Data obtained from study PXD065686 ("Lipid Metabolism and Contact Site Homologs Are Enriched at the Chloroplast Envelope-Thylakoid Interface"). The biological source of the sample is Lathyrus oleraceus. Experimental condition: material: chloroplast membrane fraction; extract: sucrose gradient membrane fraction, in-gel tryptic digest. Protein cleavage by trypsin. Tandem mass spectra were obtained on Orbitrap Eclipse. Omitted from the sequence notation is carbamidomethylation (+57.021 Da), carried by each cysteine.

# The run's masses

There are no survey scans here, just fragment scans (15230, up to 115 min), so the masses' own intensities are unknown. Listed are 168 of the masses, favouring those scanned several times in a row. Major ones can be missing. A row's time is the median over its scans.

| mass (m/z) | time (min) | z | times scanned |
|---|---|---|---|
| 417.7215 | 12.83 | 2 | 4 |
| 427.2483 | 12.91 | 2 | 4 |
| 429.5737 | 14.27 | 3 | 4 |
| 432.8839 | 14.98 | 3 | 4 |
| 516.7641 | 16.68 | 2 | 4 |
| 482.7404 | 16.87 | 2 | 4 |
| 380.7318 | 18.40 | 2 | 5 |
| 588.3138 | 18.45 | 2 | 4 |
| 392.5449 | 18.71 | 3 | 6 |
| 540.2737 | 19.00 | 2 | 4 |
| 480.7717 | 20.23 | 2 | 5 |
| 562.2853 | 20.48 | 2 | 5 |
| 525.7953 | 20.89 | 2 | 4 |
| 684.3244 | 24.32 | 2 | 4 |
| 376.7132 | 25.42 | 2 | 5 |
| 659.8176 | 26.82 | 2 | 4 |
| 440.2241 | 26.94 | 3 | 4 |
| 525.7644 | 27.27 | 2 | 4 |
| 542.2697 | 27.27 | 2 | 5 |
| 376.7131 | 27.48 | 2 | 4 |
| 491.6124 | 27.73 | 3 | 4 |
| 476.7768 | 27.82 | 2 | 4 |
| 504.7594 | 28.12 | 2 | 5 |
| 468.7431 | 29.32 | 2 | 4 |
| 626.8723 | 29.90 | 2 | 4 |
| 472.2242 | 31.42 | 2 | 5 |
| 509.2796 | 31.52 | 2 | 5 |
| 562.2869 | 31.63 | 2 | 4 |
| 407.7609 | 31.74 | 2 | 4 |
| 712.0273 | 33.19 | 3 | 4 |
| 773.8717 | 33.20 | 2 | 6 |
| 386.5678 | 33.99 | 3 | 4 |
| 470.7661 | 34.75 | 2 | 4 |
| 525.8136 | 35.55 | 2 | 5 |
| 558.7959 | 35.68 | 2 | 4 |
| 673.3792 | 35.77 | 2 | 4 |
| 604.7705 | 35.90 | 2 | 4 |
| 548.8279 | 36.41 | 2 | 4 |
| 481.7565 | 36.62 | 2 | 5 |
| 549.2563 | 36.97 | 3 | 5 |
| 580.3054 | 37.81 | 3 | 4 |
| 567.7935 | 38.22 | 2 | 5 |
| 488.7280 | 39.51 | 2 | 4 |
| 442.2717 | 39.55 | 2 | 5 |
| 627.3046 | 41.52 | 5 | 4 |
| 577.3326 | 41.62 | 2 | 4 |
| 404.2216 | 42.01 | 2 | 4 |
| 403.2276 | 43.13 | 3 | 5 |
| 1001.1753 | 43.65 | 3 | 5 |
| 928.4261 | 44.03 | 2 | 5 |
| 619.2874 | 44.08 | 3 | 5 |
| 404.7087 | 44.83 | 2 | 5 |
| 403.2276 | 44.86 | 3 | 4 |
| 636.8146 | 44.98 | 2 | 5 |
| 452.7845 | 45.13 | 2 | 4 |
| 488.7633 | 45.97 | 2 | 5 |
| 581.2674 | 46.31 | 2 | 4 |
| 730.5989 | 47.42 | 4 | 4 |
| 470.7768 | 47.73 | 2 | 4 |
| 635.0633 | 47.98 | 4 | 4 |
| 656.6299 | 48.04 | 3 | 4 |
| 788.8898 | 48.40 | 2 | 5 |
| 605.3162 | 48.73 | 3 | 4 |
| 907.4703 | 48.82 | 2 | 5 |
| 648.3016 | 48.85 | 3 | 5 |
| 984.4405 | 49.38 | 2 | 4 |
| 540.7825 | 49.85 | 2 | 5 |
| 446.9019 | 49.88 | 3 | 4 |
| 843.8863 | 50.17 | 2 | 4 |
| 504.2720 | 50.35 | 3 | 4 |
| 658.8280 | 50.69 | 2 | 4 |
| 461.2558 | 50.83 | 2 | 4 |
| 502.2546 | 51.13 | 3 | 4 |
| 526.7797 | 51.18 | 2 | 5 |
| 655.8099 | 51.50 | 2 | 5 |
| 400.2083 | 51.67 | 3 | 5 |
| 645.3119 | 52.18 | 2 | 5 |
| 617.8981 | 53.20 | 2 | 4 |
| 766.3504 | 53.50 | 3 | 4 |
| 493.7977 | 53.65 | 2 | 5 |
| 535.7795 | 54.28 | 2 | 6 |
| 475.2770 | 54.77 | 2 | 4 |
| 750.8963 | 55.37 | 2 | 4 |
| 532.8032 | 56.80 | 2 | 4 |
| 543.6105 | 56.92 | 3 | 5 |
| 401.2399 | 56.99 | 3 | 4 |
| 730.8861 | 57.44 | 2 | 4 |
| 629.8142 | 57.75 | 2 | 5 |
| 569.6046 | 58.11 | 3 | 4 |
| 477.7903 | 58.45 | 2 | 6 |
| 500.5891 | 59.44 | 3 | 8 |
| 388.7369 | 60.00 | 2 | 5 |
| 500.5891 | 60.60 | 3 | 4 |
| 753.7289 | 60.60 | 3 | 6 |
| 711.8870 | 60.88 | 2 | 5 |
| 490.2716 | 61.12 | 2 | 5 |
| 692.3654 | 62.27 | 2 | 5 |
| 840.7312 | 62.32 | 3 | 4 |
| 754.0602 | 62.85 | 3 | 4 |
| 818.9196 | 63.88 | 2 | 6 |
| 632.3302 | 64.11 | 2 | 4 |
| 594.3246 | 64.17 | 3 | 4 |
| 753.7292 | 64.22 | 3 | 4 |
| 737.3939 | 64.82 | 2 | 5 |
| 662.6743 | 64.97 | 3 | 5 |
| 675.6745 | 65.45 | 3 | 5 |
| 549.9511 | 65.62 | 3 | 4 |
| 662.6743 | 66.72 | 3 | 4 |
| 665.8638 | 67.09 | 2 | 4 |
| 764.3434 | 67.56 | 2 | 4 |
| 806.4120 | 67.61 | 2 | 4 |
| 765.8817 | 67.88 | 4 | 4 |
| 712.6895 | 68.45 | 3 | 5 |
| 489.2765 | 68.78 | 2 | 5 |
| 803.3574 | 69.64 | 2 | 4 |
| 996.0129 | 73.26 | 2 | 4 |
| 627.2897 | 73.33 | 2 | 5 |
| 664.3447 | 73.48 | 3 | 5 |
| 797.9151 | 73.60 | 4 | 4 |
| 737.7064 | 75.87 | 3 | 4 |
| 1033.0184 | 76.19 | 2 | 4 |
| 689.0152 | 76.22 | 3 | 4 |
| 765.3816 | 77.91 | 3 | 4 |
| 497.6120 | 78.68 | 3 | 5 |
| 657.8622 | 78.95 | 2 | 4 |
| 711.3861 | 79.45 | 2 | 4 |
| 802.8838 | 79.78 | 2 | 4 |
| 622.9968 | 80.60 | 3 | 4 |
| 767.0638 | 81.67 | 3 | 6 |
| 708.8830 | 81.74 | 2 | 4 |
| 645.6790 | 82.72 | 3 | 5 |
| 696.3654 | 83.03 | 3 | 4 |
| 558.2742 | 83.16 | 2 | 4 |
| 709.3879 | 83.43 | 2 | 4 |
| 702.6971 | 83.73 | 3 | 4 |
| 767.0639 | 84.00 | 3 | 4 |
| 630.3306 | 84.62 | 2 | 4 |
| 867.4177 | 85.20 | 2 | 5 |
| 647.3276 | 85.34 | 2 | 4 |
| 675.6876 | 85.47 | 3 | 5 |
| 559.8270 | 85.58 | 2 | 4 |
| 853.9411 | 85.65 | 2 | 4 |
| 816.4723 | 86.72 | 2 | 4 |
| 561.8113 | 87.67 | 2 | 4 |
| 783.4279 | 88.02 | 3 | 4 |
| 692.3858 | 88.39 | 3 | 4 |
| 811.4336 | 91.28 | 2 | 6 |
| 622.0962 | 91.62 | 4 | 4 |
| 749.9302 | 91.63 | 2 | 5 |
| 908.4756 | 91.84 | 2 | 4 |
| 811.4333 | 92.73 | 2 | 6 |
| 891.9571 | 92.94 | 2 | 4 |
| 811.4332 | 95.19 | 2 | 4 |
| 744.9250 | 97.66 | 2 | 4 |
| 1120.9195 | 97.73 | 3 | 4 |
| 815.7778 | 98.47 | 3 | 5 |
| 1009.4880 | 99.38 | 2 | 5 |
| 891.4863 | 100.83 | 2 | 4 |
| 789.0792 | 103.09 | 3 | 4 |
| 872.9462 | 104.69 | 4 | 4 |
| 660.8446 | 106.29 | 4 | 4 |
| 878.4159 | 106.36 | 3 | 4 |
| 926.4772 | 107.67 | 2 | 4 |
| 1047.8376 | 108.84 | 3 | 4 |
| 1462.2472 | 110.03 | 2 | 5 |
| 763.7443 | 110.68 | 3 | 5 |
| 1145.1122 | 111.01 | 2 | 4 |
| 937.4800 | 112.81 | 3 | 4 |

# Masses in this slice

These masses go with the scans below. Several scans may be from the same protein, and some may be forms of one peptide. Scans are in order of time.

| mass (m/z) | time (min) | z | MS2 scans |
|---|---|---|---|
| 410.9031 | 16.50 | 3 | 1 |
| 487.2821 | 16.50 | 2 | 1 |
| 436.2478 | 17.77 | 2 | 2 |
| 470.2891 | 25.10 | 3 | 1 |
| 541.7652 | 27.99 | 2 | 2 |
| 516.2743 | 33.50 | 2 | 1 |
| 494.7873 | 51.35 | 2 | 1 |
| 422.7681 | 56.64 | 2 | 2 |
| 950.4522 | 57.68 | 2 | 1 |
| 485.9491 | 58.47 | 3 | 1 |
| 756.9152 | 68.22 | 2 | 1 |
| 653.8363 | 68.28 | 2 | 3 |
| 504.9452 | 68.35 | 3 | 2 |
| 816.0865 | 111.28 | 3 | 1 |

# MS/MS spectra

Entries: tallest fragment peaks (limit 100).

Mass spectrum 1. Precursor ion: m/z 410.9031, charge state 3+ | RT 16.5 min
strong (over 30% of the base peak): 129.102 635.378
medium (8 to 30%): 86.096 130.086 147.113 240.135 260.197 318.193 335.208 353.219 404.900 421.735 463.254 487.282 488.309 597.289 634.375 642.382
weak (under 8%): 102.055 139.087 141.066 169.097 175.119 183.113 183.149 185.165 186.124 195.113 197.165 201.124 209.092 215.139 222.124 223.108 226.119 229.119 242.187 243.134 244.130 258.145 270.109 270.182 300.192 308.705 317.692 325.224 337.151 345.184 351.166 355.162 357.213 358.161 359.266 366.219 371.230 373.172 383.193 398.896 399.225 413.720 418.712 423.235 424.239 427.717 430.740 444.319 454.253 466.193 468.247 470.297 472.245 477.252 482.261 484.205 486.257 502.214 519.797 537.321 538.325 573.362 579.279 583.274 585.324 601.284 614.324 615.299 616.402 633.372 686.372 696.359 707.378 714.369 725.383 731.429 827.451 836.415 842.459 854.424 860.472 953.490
Assignment: EKLEDKEVLK
Certainty: confident, 99%
Annotation:
86.10  imm. L/I
102.06  a1
129.10  y1-H2O
130.09  y1-NH3
147.11  y1
201.12  int. EV-CO
215.14  int. LE-CO
229.12  int. EV
240.14  b2-H2O
242.19  y2-H2O
243.13  int. LE
244.13  int. DK
258.15  b2
260.20  y2
300.19  y5-NH3^2
308.71  y5^2
353.22  b3-H2O
355.16  int. EDK-H2O
357.21  y6-H2O^2
358.16  int. LED
359.27  y3
366.22  y6^2
371.23  b3
373.17  int. EDK
404.90  precursor-H2O^3
421.74  y7-H2O^2
427.72  b7-H2O^2
430.74  y7^2
470.30  y4-H2O
477.25  b8-H2O^2
482.26  b4-H2O
486.26  b8^2
487.28  y8^2
488.31  y4
502.21  int. EDKE
597.29  b5-H2O
615.30  b5
616.40  y5
725.38  b6-H2O
731.43  y6
842.46  y7-H2O
854.42  b7-H2O
860.47  y7
953.49  b8-H2O

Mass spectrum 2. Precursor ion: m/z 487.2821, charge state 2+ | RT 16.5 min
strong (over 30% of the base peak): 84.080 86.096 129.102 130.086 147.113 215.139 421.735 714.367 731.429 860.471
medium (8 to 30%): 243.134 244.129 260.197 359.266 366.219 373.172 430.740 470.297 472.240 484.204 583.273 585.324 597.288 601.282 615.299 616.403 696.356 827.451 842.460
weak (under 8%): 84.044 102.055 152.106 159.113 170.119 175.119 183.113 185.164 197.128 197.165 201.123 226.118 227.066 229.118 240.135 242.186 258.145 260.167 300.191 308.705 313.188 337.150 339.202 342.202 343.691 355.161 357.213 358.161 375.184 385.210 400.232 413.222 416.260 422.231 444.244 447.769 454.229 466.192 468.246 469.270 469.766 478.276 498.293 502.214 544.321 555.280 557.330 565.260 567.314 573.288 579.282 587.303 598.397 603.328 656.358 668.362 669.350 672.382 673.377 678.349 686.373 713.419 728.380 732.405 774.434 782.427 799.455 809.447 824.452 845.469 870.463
Compared with scan 1, the neutral mass is about 257.14 Da lighter. Shared peaks include scan 1's y2, y3, y5, y5^2, y6, y6^2, y7 and y7^2. Moved by the same mass: scan 1's b5 to 358.16 (b3 here).
Assignment: LEDKEVLK
Certainty: confident, 99%
Annotation:
84.04  imm. E-H2O
84.08  imm. K-NH3
86.10  imm. L/I
102.06  imm. E
129.10  y1-H2O
130.09  y1-NH3
147.11  y1
201.12  int. EV-CO
215.14  a2
229.12  int. EV
240.14  int. KE-H2O
242.19  y2-H2O
243.13  b2
244.13  int. DK
258.15  int. KE
260.20  y2
300.19  y5-NH3^2
308.71  y5^2
342.20  int. EVL
355.16  int. EDK-H2O
357.21  y6-H2O^2
358.16  b3
359.27  y3
366.22  y6^2
373.17  int. EDK
421.74  y7-H2O^2
422.23  y7-NH3^2
430.74  y7^2
468.25  b4-H2O
470.30  y4-H2O
472.24  int. DKEV
478.28  precursor-H2O^2
502.21  int. EDKE
587.30  a5
597.29  b5-H2O
598.40  y5-H2O
615.30  b5
616.40  y5
686.37  a6
696.36  b6-H2O
713.42  y6-H2O
714.37  b6
731.43  y6
799.46  a7
809.45  b7-H2O
827.45  b7
842.46  y7-H2O
860.47  y7

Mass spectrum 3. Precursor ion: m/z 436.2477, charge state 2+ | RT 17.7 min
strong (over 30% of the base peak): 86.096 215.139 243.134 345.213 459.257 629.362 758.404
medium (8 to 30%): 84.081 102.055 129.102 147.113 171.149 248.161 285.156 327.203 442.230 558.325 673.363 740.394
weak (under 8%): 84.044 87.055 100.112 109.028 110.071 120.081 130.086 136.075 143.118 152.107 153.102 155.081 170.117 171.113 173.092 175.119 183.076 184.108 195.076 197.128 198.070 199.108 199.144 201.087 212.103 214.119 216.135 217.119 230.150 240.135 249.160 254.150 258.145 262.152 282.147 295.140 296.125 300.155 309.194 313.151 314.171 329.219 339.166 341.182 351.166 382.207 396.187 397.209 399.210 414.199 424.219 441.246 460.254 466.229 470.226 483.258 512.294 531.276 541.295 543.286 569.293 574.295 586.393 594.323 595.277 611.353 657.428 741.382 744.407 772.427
Assignment: LEAVNPTK
Certainty: confident, 99%
Annotation:
84.04  imm. E-H2O
84.08  imm. K-NH3
86.10  imm. L/I
87.06  imm. N
102.06  imm. E
129.10  y1-H2O
130.09  y1-NH3
143.12  int. AV-CO
147.11  y1
171.11  int. AV
173.09  int. EA-CO
183.08  int. EA-H2O
184.11  int. NP-CO
199.11  int. PT
201.09  int. EA
212.10  int. NP
214.12  int. VN
215.14  a2
230.15  y2-H2O
243.13  b2
248.16  y2
282.15  int. EAV-H2O
285.16  int. AVN
295.14  int. NPT-H2O
300.16  int. EAV
313.15  int. NPT
314.17  b3
327.20  y3-H2O
345.21  y3
382.21  int. AVNP
414.20  int. EAVN
441.25  y4-H2O
442.23  y4-NH3
459.26  y4
541.30  y5-NH3
558.33  y5
611.35  y6-H2O
629.36  y6
740.39  y7-H2O
741.38  y7-NH3
758.40  y7

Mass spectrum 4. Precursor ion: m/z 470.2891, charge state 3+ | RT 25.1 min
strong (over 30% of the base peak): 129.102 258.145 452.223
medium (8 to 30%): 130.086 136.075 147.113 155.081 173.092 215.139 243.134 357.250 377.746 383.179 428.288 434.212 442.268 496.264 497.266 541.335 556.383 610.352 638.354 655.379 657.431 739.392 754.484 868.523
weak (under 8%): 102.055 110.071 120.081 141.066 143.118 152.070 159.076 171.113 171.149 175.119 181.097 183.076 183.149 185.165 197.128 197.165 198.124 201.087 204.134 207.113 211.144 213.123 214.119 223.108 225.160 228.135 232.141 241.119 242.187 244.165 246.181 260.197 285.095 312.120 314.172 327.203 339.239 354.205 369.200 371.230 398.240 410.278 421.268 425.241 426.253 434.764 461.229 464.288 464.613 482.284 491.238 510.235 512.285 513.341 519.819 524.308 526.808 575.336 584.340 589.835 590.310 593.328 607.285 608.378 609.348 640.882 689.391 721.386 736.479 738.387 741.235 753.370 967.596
Assignment: KLEAVNPTKAPLK
Certainty: confident, 99%
Annotation:
102.06  imm. E
129.10  y1-H2O
130.09  y1-NH3
147.11  y1
213.12  b4-NH3^2
225.16  b2-NH3
242.19  b2
260.20  y2
314.17  int. LEA
327.20  int. PTK
339.24  y3-H2O
354.21  b3-NH3
357.25  y3
371.23  b3
377.75  y7^2
398.24  int. PTKA
410.28  y4-H2O
425.24  b4-NH3
426.25  y8-NH3^2
428.29  y4
434.76  y8^2
442.27  b4
464.29  precursor-H2O^3
464.61  precursor-NH3^3
482.28  b9-H2O^2
513.34  a5
519.82  y10^2
524.31  b5-NH3
526.81  b10^2
541.34  b5
556.38  y5
575.34  b11^2
584.34  y11^2
608.38  int. PTKAPL
638.35  b6-NH3
640.88  y12^2
655.38  b6
657.43  y6
736.48  y7-H2O
754.48  y7
868.52  y8
967.60  y9

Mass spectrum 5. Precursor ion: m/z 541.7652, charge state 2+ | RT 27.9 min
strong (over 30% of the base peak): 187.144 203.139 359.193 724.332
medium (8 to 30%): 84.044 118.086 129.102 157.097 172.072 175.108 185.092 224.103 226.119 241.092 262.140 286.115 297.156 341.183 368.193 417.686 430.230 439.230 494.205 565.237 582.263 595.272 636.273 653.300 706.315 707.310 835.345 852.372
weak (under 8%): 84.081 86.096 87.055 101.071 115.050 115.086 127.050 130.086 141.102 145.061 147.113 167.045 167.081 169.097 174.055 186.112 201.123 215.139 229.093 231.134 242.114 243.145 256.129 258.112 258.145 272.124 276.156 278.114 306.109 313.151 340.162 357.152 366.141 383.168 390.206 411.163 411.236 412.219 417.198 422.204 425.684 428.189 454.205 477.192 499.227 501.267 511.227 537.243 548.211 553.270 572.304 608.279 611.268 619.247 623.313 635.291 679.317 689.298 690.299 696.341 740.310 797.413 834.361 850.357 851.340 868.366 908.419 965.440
Assignment: GGGNPQAAAPSGV
Certainty: confident, 99%
Annotation:
84.04  imm. Q-NH3
87.06  a2
101.07  imm. Q
115.05  b2
118.09  y1
127.05  int. SG-H2O
141.10  int. AP-CO
145.06  int. SG
157.10  y2-H2O
167.08  int. PS-H2O
169.10  int. AP
172.07  b3
175.11  y2
185.09  int. PS
224.10  int. PSG-H2O
226.12  int. PQ
229.09  int. GGN
242.11  int. PSG
256.13  int. APS
262.14  y3
286.12  b4
297.16  int. PQA
313.15  int. APSG
340.16  int. NPQ
341.18  y4-H2O
359.19  y4
366.14  b5-NH3
368.19  int. PQAA
383.17  b5
412.22  y5-H2O
430.23  y5
439.23  int. PQAAA
494.21  b6-NH3
501.27  y6
511.23  b6
565.24  b7-NH3
572.30  y7
582.26  b7
635.29  b8-H2O
636.27  b8-NH3
653.30  b8
696.34  a9
707.31  b9-NH3
724.33  b9
797.41  y9
908.42  b11
965.44  b12

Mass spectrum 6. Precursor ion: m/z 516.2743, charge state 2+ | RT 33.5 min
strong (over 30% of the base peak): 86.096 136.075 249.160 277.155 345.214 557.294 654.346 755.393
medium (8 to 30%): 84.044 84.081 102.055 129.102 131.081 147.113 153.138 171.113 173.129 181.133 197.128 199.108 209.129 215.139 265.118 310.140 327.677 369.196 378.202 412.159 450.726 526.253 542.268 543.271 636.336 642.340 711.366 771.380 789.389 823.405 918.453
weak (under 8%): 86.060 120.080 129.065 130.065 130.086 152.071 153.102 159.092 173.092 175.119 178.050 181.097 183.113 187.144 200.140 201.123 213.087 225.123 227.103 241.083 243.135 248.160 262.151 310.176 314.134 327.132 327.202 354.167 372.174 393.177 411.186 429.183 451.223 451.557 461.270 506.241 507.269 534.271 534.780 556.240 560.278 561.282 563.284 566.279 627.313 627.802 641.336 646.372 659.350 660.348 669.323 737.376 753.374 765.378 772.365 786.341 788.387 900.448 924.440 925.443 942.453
Assignment: IYTPPDPTK
Certainty: confident, 99%
Annotation:
84.08  imm. K-NH3
86.10  imm. L/I
129.10  y1-H2O
130.09  y1-NH3
136.08  imm. Y
147.11  y1
171.11  int. TP-CO
181.10  int. TP-H2O
199.11  int. TP
213.09  int. PD
248.16  y2
249.16  a2
265.12  int. YT
277.16  b2
310.14  int. PPD
314.13  int. DPT
327.20  y3-H2O
327.68  y6^2
345.21  y3
369.20  y7-H2O^2
378.20  b3
411.19  int. TPPD
450.73  y8-H2O^2
451.22  y8-NH3^2
507.27  precursor-H2O^2
557.29  y5
636.34  y6-H2O
654.35  y6
669.32  b6-H2O
737.38  y7-H2O
755.39  y7
900.45  y8-H2O
918.45  y8

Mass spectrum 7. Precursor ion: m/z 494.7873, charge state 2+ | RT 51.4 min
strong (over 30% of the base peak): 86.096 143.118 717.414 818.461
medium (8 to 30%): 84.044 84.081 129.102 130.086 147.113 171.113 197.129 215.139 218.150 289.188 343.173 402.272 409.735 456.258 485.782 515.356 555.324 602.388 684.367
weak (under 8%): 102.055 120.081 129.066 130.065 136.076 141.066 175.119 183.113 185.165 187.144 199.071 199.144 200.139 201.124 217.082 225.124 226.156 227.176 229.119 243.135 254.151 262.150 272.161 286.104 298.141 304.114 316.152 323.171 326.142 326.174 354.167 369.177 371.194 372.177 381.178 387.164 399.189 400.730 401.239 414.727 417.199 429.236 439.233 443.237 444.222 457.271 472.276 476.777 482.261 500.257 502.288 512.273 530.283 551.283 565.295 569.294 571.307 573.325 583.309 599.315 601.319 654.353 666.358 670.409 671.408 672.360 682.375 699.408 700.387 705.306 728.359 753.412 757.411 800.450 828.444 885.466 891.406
Assignment: GLTN[+0.9840]SLLAAK
Certainty: confident, 99%
Annotation:
84.08  imm. K-NH3
86.10  imm. L/I
129.10  y1-H2O
130.09  y1-NH3
143.12  a2
147.11  y1
171.11  b2
187.14  int. LT-CO
197.13  int. LT-H2O
199.07  int. TN[+0.9840]-H2O
200.14  y2-H2O
201.12  y2-NH3
215.14  int. LT
217.08  int. TN[+0.9840]
218.15  y2
227.18  int. LL
254.15  b3-H2O
272.16  b3
286.10  int. TN[+0.9840]S-H2O
289.19  y3
298.14  int. N[+0.9840]SL-H2O
304.11  int. TN[+0.9840]S
316.15  int. N[+0.9840]SL
369.18  b4-H2O
400.73  y8-H2O^2
402.27  y4
409.74  y8^2
417.20  int. LTN[+0.9840]S
429.24  int. N[+0.9840]SLL
457.27  y9-H2O^2
485.78  precursor-H2O^2
515.36  y5
569.29  b6-H2O
602.39  y6
682.38  b7-H2O
699.41  y7-H2O
700.39  b7
717.41  y7
753.41  b8-H2O
800.45  y8-H2O
818.46  y8

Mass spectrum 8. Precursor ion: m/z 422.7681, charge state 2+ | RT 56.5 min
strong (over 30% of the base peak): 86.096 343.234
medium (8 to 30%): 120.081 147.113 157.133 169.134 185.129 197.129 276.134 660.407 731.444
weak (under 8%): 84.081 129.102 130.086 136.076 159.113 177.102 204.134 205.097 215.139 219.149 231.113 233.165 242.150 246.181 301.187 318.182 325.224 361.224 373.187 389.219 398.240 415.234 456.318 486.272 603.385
Assignment: IAGFIPVK
Certainty: confident, 99%
Annotation:
84.08  imm. K-NH3
86.10  imm. L/I
120.08  imm. F
129.10  y1-H2O
130.09  y1-NH3
147.11  y1
157.13  a2
169.13  int. PV-CO
177.10  int. GF-CO
185.13  b2
197.13  int. PV
205.10  int. GF
242.15  b3
246.18  y2
276.13  int. AGF
318.18  int. GFI
325.22  y3-H2O
343.23  y3
361.22  a4
389.22  b4
415.23  int. GFIP
456.32  y4
603.39  y5
660.41  y6
731.44  y7

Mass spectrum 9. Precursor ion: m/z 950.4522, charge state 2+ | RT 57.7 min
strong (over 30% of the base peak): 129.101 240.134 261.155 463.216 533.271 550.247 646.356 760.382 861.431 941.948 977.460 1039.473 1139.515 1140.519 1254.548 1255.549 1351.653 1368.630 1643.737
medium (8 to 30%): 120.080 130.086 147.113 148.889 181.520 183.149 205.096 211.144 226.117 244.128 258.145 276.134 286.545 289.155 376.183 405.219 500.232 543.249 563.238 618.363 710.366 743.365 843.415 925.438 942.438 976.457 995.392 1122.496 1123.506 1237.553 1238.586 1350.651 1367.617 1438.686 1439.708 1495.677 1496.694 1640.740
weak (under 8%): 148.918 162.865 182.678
Assignment: KEFGAIDYDTPISSDNK
Certainty: confident, 99%
Annotation:
120.08  imm. F
129.10  y1-H2O
130.09  y1-NH3
147.11  y1
183.15  int. PI-CO
205.10  int. FG
211.14  int. PI
240.13  b2-H2O
244.13  y2-NH3
258.15  b2
261.16  y2
276.13  int. FGA
376.18  y3
463.22  y4
500.23  int. PISSD
533.27  b5
550.25  y5
618.36  a6
646.36  b6
743.37  b7-H2O
760.38  y7
843.42  y8-H2O
861.43  y8
976.46  y9
1039.47  b9
1139.52  y10
1140.52  b10
1254.55  y11
1350.65  b12
1495.68  y14

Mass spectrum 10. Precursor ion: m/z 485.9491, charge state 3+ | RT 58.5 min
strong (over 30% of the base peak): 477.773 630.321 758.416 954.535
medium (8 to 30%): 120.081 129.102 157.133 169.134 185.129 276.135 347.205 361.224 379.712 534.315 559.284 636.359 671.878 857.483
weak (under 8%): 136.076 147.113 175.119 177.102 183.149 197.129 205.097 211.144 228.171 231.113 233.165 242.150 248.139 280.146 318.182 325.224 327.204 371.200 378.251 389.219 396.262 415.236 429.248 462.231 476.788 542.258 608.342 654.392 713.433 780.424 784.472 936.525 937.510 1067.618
Against scan 8, the neutral mass is about 611.30 Da heavier. Recurring here: that scan's b2, b3 and b4. Shifted by that mass: scan 8's y1 to 758.42 (y7 here), y2 to 857.48 (y8 here), y3 to 954.54 (y9 here), y4 to 1067.62 (y10 here).
Assignment: IAGFIPVKAPDTAR
Certainty: confident, 99%
Annotation:
120.08  imm. F
157.13  a2
169.13  int. PV-CO
175.12  y1
177.10  int. GF-CO
183.15  int. IP-CO
185.13  b2
197.13  int. PV
205.10  int. GF
211.14  int. IP
228.17  int. VK
242.15  b3
276.14  int. AGF
280.15  y5^2
318.18  int. GFI
325.22  int. PVK
347.21  y3
361.22  a4
371.20  y7-NH3^2
379.71  y7^2
389.22  b4
396.26  int. PVKA
415.24  int. GFIP
429.25  y8^2
462.23  y4
477.77  y9^2
534.32  y10^2
542.26  y5-NH3
559.28  y5
608.34  int. PVKAPD
630.32  y6
636.36  y12^2
671.88  y13^2
758.42  y7
857.48  y8
936.53  y9-H2O
937.51  y9-NH3
954.54  y9
1067.62  y10

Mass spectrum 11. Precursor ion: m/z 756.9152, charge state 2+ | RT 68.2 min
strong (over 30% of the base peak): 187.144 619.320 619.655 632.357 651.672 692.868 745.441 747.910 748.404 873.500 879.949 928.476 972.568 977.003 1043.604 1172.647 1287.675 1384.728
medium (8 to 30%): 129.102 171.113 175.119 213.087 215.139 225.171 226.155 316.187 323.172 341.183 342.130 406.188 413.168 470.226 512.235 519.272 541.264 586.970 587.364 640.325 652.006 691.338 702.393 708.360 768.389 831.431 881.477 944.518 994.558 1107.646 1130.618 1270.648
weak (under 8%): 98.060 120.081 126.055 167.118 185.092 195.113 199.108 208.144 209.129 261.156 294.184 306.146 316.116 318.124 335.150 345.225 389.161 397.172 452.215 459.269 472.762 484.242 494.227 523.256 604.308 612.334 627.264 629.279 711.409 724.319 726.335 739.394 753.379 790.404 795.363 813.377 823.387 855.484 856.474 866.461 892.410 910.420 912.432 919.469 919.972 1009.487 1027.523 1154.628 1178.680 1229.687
Assignment: KPDEAVQLLLACR
Certainty: confident, 99%
Annotation:
171.11  int. AV
175.12  y1
185.09  int. PD-CO
208.14  b2-H2O
209.13  b2-NH3
213.09  int. PD
226.16  b2
316.12  int. DEA
318.12  y2-NH3
323.17  b3-H2O
335.15  y2
341.18  b3
342.13  int. PDE
389.16  y3-NH3
406.19  y3
413.17  int. PDEA
452.22  b4-H2O
470.23  b4
512.24  int. PDEAV
519.27  y4
523.26  b5-H2O
541.26  b5
612.33  a6
632.36  y5
640.33  b6
692.87  y12^2
745.44  y6
747.91  precursor-H2O^2
748.40  precursor-NH3^2
768.39  b7
856.47  y7-NH3
873.50  y7
881.48  b8
972.57  y8
994.56  b9
1043.60  y9
1107.65  b10
1154.63  y10-H2O
1172.65  y10
1178.68  b11
1270.65  y11-NH3
1287.68  y11
1384.73  y12

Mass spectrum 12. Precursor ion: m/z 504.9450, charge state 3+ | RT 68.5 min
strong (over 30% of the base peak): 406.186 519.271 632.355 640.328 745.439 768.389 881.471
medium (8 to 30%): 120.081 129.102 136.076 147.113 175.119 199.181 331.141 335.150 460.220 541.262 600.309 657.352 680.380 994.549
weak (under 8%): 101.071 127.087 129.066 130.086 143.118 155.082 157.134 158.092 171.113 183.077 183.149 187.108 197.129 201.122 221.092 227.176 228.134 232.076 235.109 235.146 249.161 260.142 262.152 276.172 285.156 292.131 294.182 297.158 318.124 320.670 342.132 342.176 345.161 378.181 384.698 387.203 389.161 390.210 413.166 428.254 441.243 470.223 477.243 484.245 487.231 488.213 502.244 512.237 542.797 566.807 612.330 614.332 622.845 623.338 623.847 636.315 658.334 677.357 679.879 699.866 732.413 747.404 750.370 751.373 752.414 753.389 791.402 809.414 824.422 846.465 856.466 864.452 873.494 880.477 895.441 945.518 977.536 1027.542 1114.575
The same neutral mass as scan 11, in a different charge state and at about the same time. Recurring here: that scan's b9, y1, y2, y3, y4, y5, y6 and y7.
Assignment: KPDEAVQLLLACR
Certainty: confident, 99%
Annotation:
101.07  imm. Q
143.12  int. AV-CO
158.09  y1-NH3
171.11  int. AV
175.12  y1
199.18  int. LL-CO
227.18  int. LL
228.13  int. VQ
232.08  int. AC
260.14  y4^2
318.12  y2-NH3
320.67  b6^2
335.15  y2
342.13  int. PDE
345.16  int. LAC
384.70  b7^2
389.16  y3-NH3
406.19  y3
413.17  int. PDEA
441.24  b8^2
470.22  b4
502.24  y4-NH3
512.24  int. PDEAV
519.27  y4
541.26  b5
632.36  y5
640.33  b6
745.44  y6
750.37  b7-H2O
768.39  b7
856.47  y7-NH3
864.45  b8-NH3
873.49  y7
881.47  b8
977.54  b9-NH3
994.55  b9

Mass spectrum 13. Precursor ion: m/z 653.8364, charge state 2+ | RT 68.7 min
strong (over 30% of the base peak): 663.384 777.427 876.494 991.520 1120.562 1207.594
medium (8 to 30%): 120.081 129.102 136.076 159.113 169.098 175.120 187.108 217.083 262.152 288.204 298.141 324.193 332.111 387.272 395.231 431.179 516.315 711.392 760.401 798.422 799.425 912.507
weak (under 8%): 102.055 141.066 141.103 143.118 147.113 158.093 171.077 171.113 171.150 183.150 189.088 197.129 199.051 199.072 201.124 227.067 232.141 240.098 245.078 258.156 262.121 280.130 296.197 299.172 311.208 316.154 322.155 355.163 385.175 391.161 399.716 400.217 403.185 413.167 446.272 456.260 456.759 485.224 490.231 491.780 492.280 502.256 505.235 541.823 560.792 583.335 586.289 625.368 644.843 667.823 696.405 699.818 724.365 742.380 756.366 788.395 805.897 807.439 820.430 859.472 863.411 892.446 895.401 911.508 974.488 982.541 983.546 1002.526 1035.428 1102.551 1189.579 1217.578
Assignment: VSEDVNFEVLR
Certainty: confident, 99%
Annotation:
102.06  imm. E
120.08  imm. F
158.09  y1-NH3
159.11  a2
169.10  b2-H2O
175.12  y1
187.11  b2
189.09  int. SE-CO
199.07  int. SE-H2O
217.08  int. SE
227.07  int. ED-H2O
245.08  int. ED
262.12  int. NF
288.20  y2
298.14  b3-H2O
316.15  b3
332.11  int. SED
387.27  y3
391.16  int. NFE
403.19  a4
413.17  b4-H2O
431.18  b4
490.23  int. VNFE
516.32  y4
560.79  y9^2
663.38  y5
760.40  y6-NH3
777.43  y6
859.47  y7-NH3
876.49  y7
974.49  y8-NH3
991.52  y8
1102.55  y9-H2O
1120.56  y9
1189.58  y10-H2O
1207.59  y10

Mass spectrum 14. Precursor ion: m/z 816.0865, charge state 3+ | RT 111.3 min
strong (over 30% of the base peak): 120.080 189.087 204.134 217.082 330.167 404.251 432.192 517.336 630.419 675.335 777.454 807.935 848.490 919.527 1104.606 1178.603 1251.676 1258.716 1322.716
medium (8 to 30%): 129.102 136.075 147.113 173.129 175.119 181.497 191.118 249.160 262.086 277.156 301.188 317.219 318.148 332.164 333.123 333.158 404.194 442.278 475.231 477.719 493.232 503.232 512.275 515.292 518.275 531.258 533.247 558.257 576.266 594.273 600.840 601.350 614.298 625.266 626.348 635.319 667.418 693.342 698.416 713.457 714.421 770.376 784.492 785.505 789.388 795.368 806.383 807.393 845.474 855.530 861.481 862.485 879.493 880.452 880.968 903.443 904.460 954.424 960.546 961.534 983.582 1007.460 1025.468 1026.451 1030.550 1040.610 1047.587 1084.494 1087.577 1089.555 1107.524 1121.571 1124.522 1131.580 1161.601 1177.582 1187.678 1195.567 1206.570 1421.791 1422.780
Assignment: SEIYTVNM[+15.9949]AVAFGQAAM[+15.9949]LLSLGK
Certainty: confident, 99%
Annotation:
120.08  imm. F
129.10  y1-H2O
136.08  imm. Y
147.11  y1
189.09  a2
204.13  y2
217.08  b2
249.16  int. IY-CO
262.09  int. NM[+15.9949]
277.16  int. IY
317.22  y3
318.15  int. M[+15.9949]AV
330.17  b3
332.16  int. AM[+15.9949]L
333.12  int. NM[+15.9949]A
333.16  int. FGQ
404.19  int. AFGQ
404.25  y4
432.19  int. VNM[+15.9949]A
493.23  b4
515.29  y10-H2O^2
517.34  y5
576.27  b5-H2O
594.27  b5
626.35  y12^2
630.42  y6
675.34  b6-H2O
693.34  b6
713.46  y7-CH4SO
777.45  y7
784.49  y8-CH4SO
789.39  b7-H2O
807.39  b7
848.49  y8
855.53  y9-CH4SO
919.53  y9
954.42  b8
983.58  y10-CH4SO
1007.46  b9-H2O
1025.47  b9
1030.55  y10-NH3
1040.61  y11-CH4SO
1047.59  y10
1087.58  y11-NH3
1104.61  y11
1124.52  b10
1187.68  y12-CH4SO
1195.57  b11
1251.68  y12
1258.72  y13-CH4SO
1322.72  y13
1421.79  y14

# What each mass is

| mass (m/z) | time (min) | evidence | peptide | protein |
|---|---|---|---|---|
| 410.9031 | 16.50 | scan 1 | EKLEDKEVLK | 30S ribosomal protein S31, chloroplastic (A0A9D4VYL0) |
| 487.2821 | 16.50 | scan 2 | LEDKEVLK | 30S ribosomal protein S31, chloroplastic (A0A9D4VYL0) |
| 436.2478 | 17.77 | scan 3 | LEAVNPTK | Plastid-lipid-associated protein 4 (A0A9D5BRU4) |
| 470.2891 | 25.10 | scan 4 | KLEAVNPTKAPLK | Plastid-lipid-associated protein 4 (A0A9D5BRU4) |
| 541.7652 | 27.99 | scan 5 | GGGNPQAAAPSGV | ATP-dependent Clp protease proteolytic subunit (A0A9D5AAQ2) |
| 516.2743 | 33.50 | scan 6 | IYTPPDPTK | 30S ribosomal protein S31, chloroplastic (A0A9D4VYL0) |
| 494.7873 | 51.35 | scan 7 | GLTN[+0.9840]SLLAAK | Uncharacterized protein (A0A9D5A003) |
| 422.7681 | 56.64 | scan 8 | IAGFIPVK | Plastid-lipid-associated protein 4 (A0A9D5BRU4) |
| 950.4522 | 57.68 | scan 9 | KEFGAIDYDTPISSDNK | Uncharacterized protein (A0A9D5A003) |
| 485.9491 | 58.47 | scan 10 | IAGFIPVKAPDTAR | Plastid-lipid-associated protein 4 (A0A9D5BRU4) |
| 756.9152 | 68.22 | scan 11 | KPDEAVQLLLACR | Uncharacterized protein (A0A9D5A003) |
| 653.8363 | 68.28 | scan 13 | VSEDVNFEVLR | Uncharacterized protein (A0A9D5A003) |
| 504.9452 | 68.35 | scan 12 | KPDEAVQLLLACR | Uncharacterized protein (A0A9D5A003) |
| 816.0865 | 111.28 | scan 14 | SEIYTVNM[+15.9949]AVAFGQAAM[+15.9949]LLSLGK | ATP-dependent Clp protease proteolytic subunit (A0A9D5AAQ2) |

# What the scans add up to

- Scans 1, 2 and 6: 3 peptides of 30S ribosomal protein S31, chloroplastic (KIW84_076719, A0A9D4VYL0). These scans cover residues 127-135 and 137-146 of its 151 residues.
- Scans 3, 4, 8 and 10: 4 peptides of Plastid-lipid-associated protein 4 (KIW84_015819, A0A9D5BRU4). These scans cover residues 108-120 and 196-209 of its 245 residues.
- Scans 5 and 14: 2 peptides of ATP-dependent Clp protease proteolytic subunit (KIW84_065795, A0A9D5AAQ2). These scans cover residues 227-249 and 356-368 of its 368 residues.
- Scans 7, 9, 11, 12 and 13: 4 peptides of Uncharacterized protein (KIW84_076871, A0A9D5A003). These scans cover residues 118-134 and 266-299 of its 436 residues.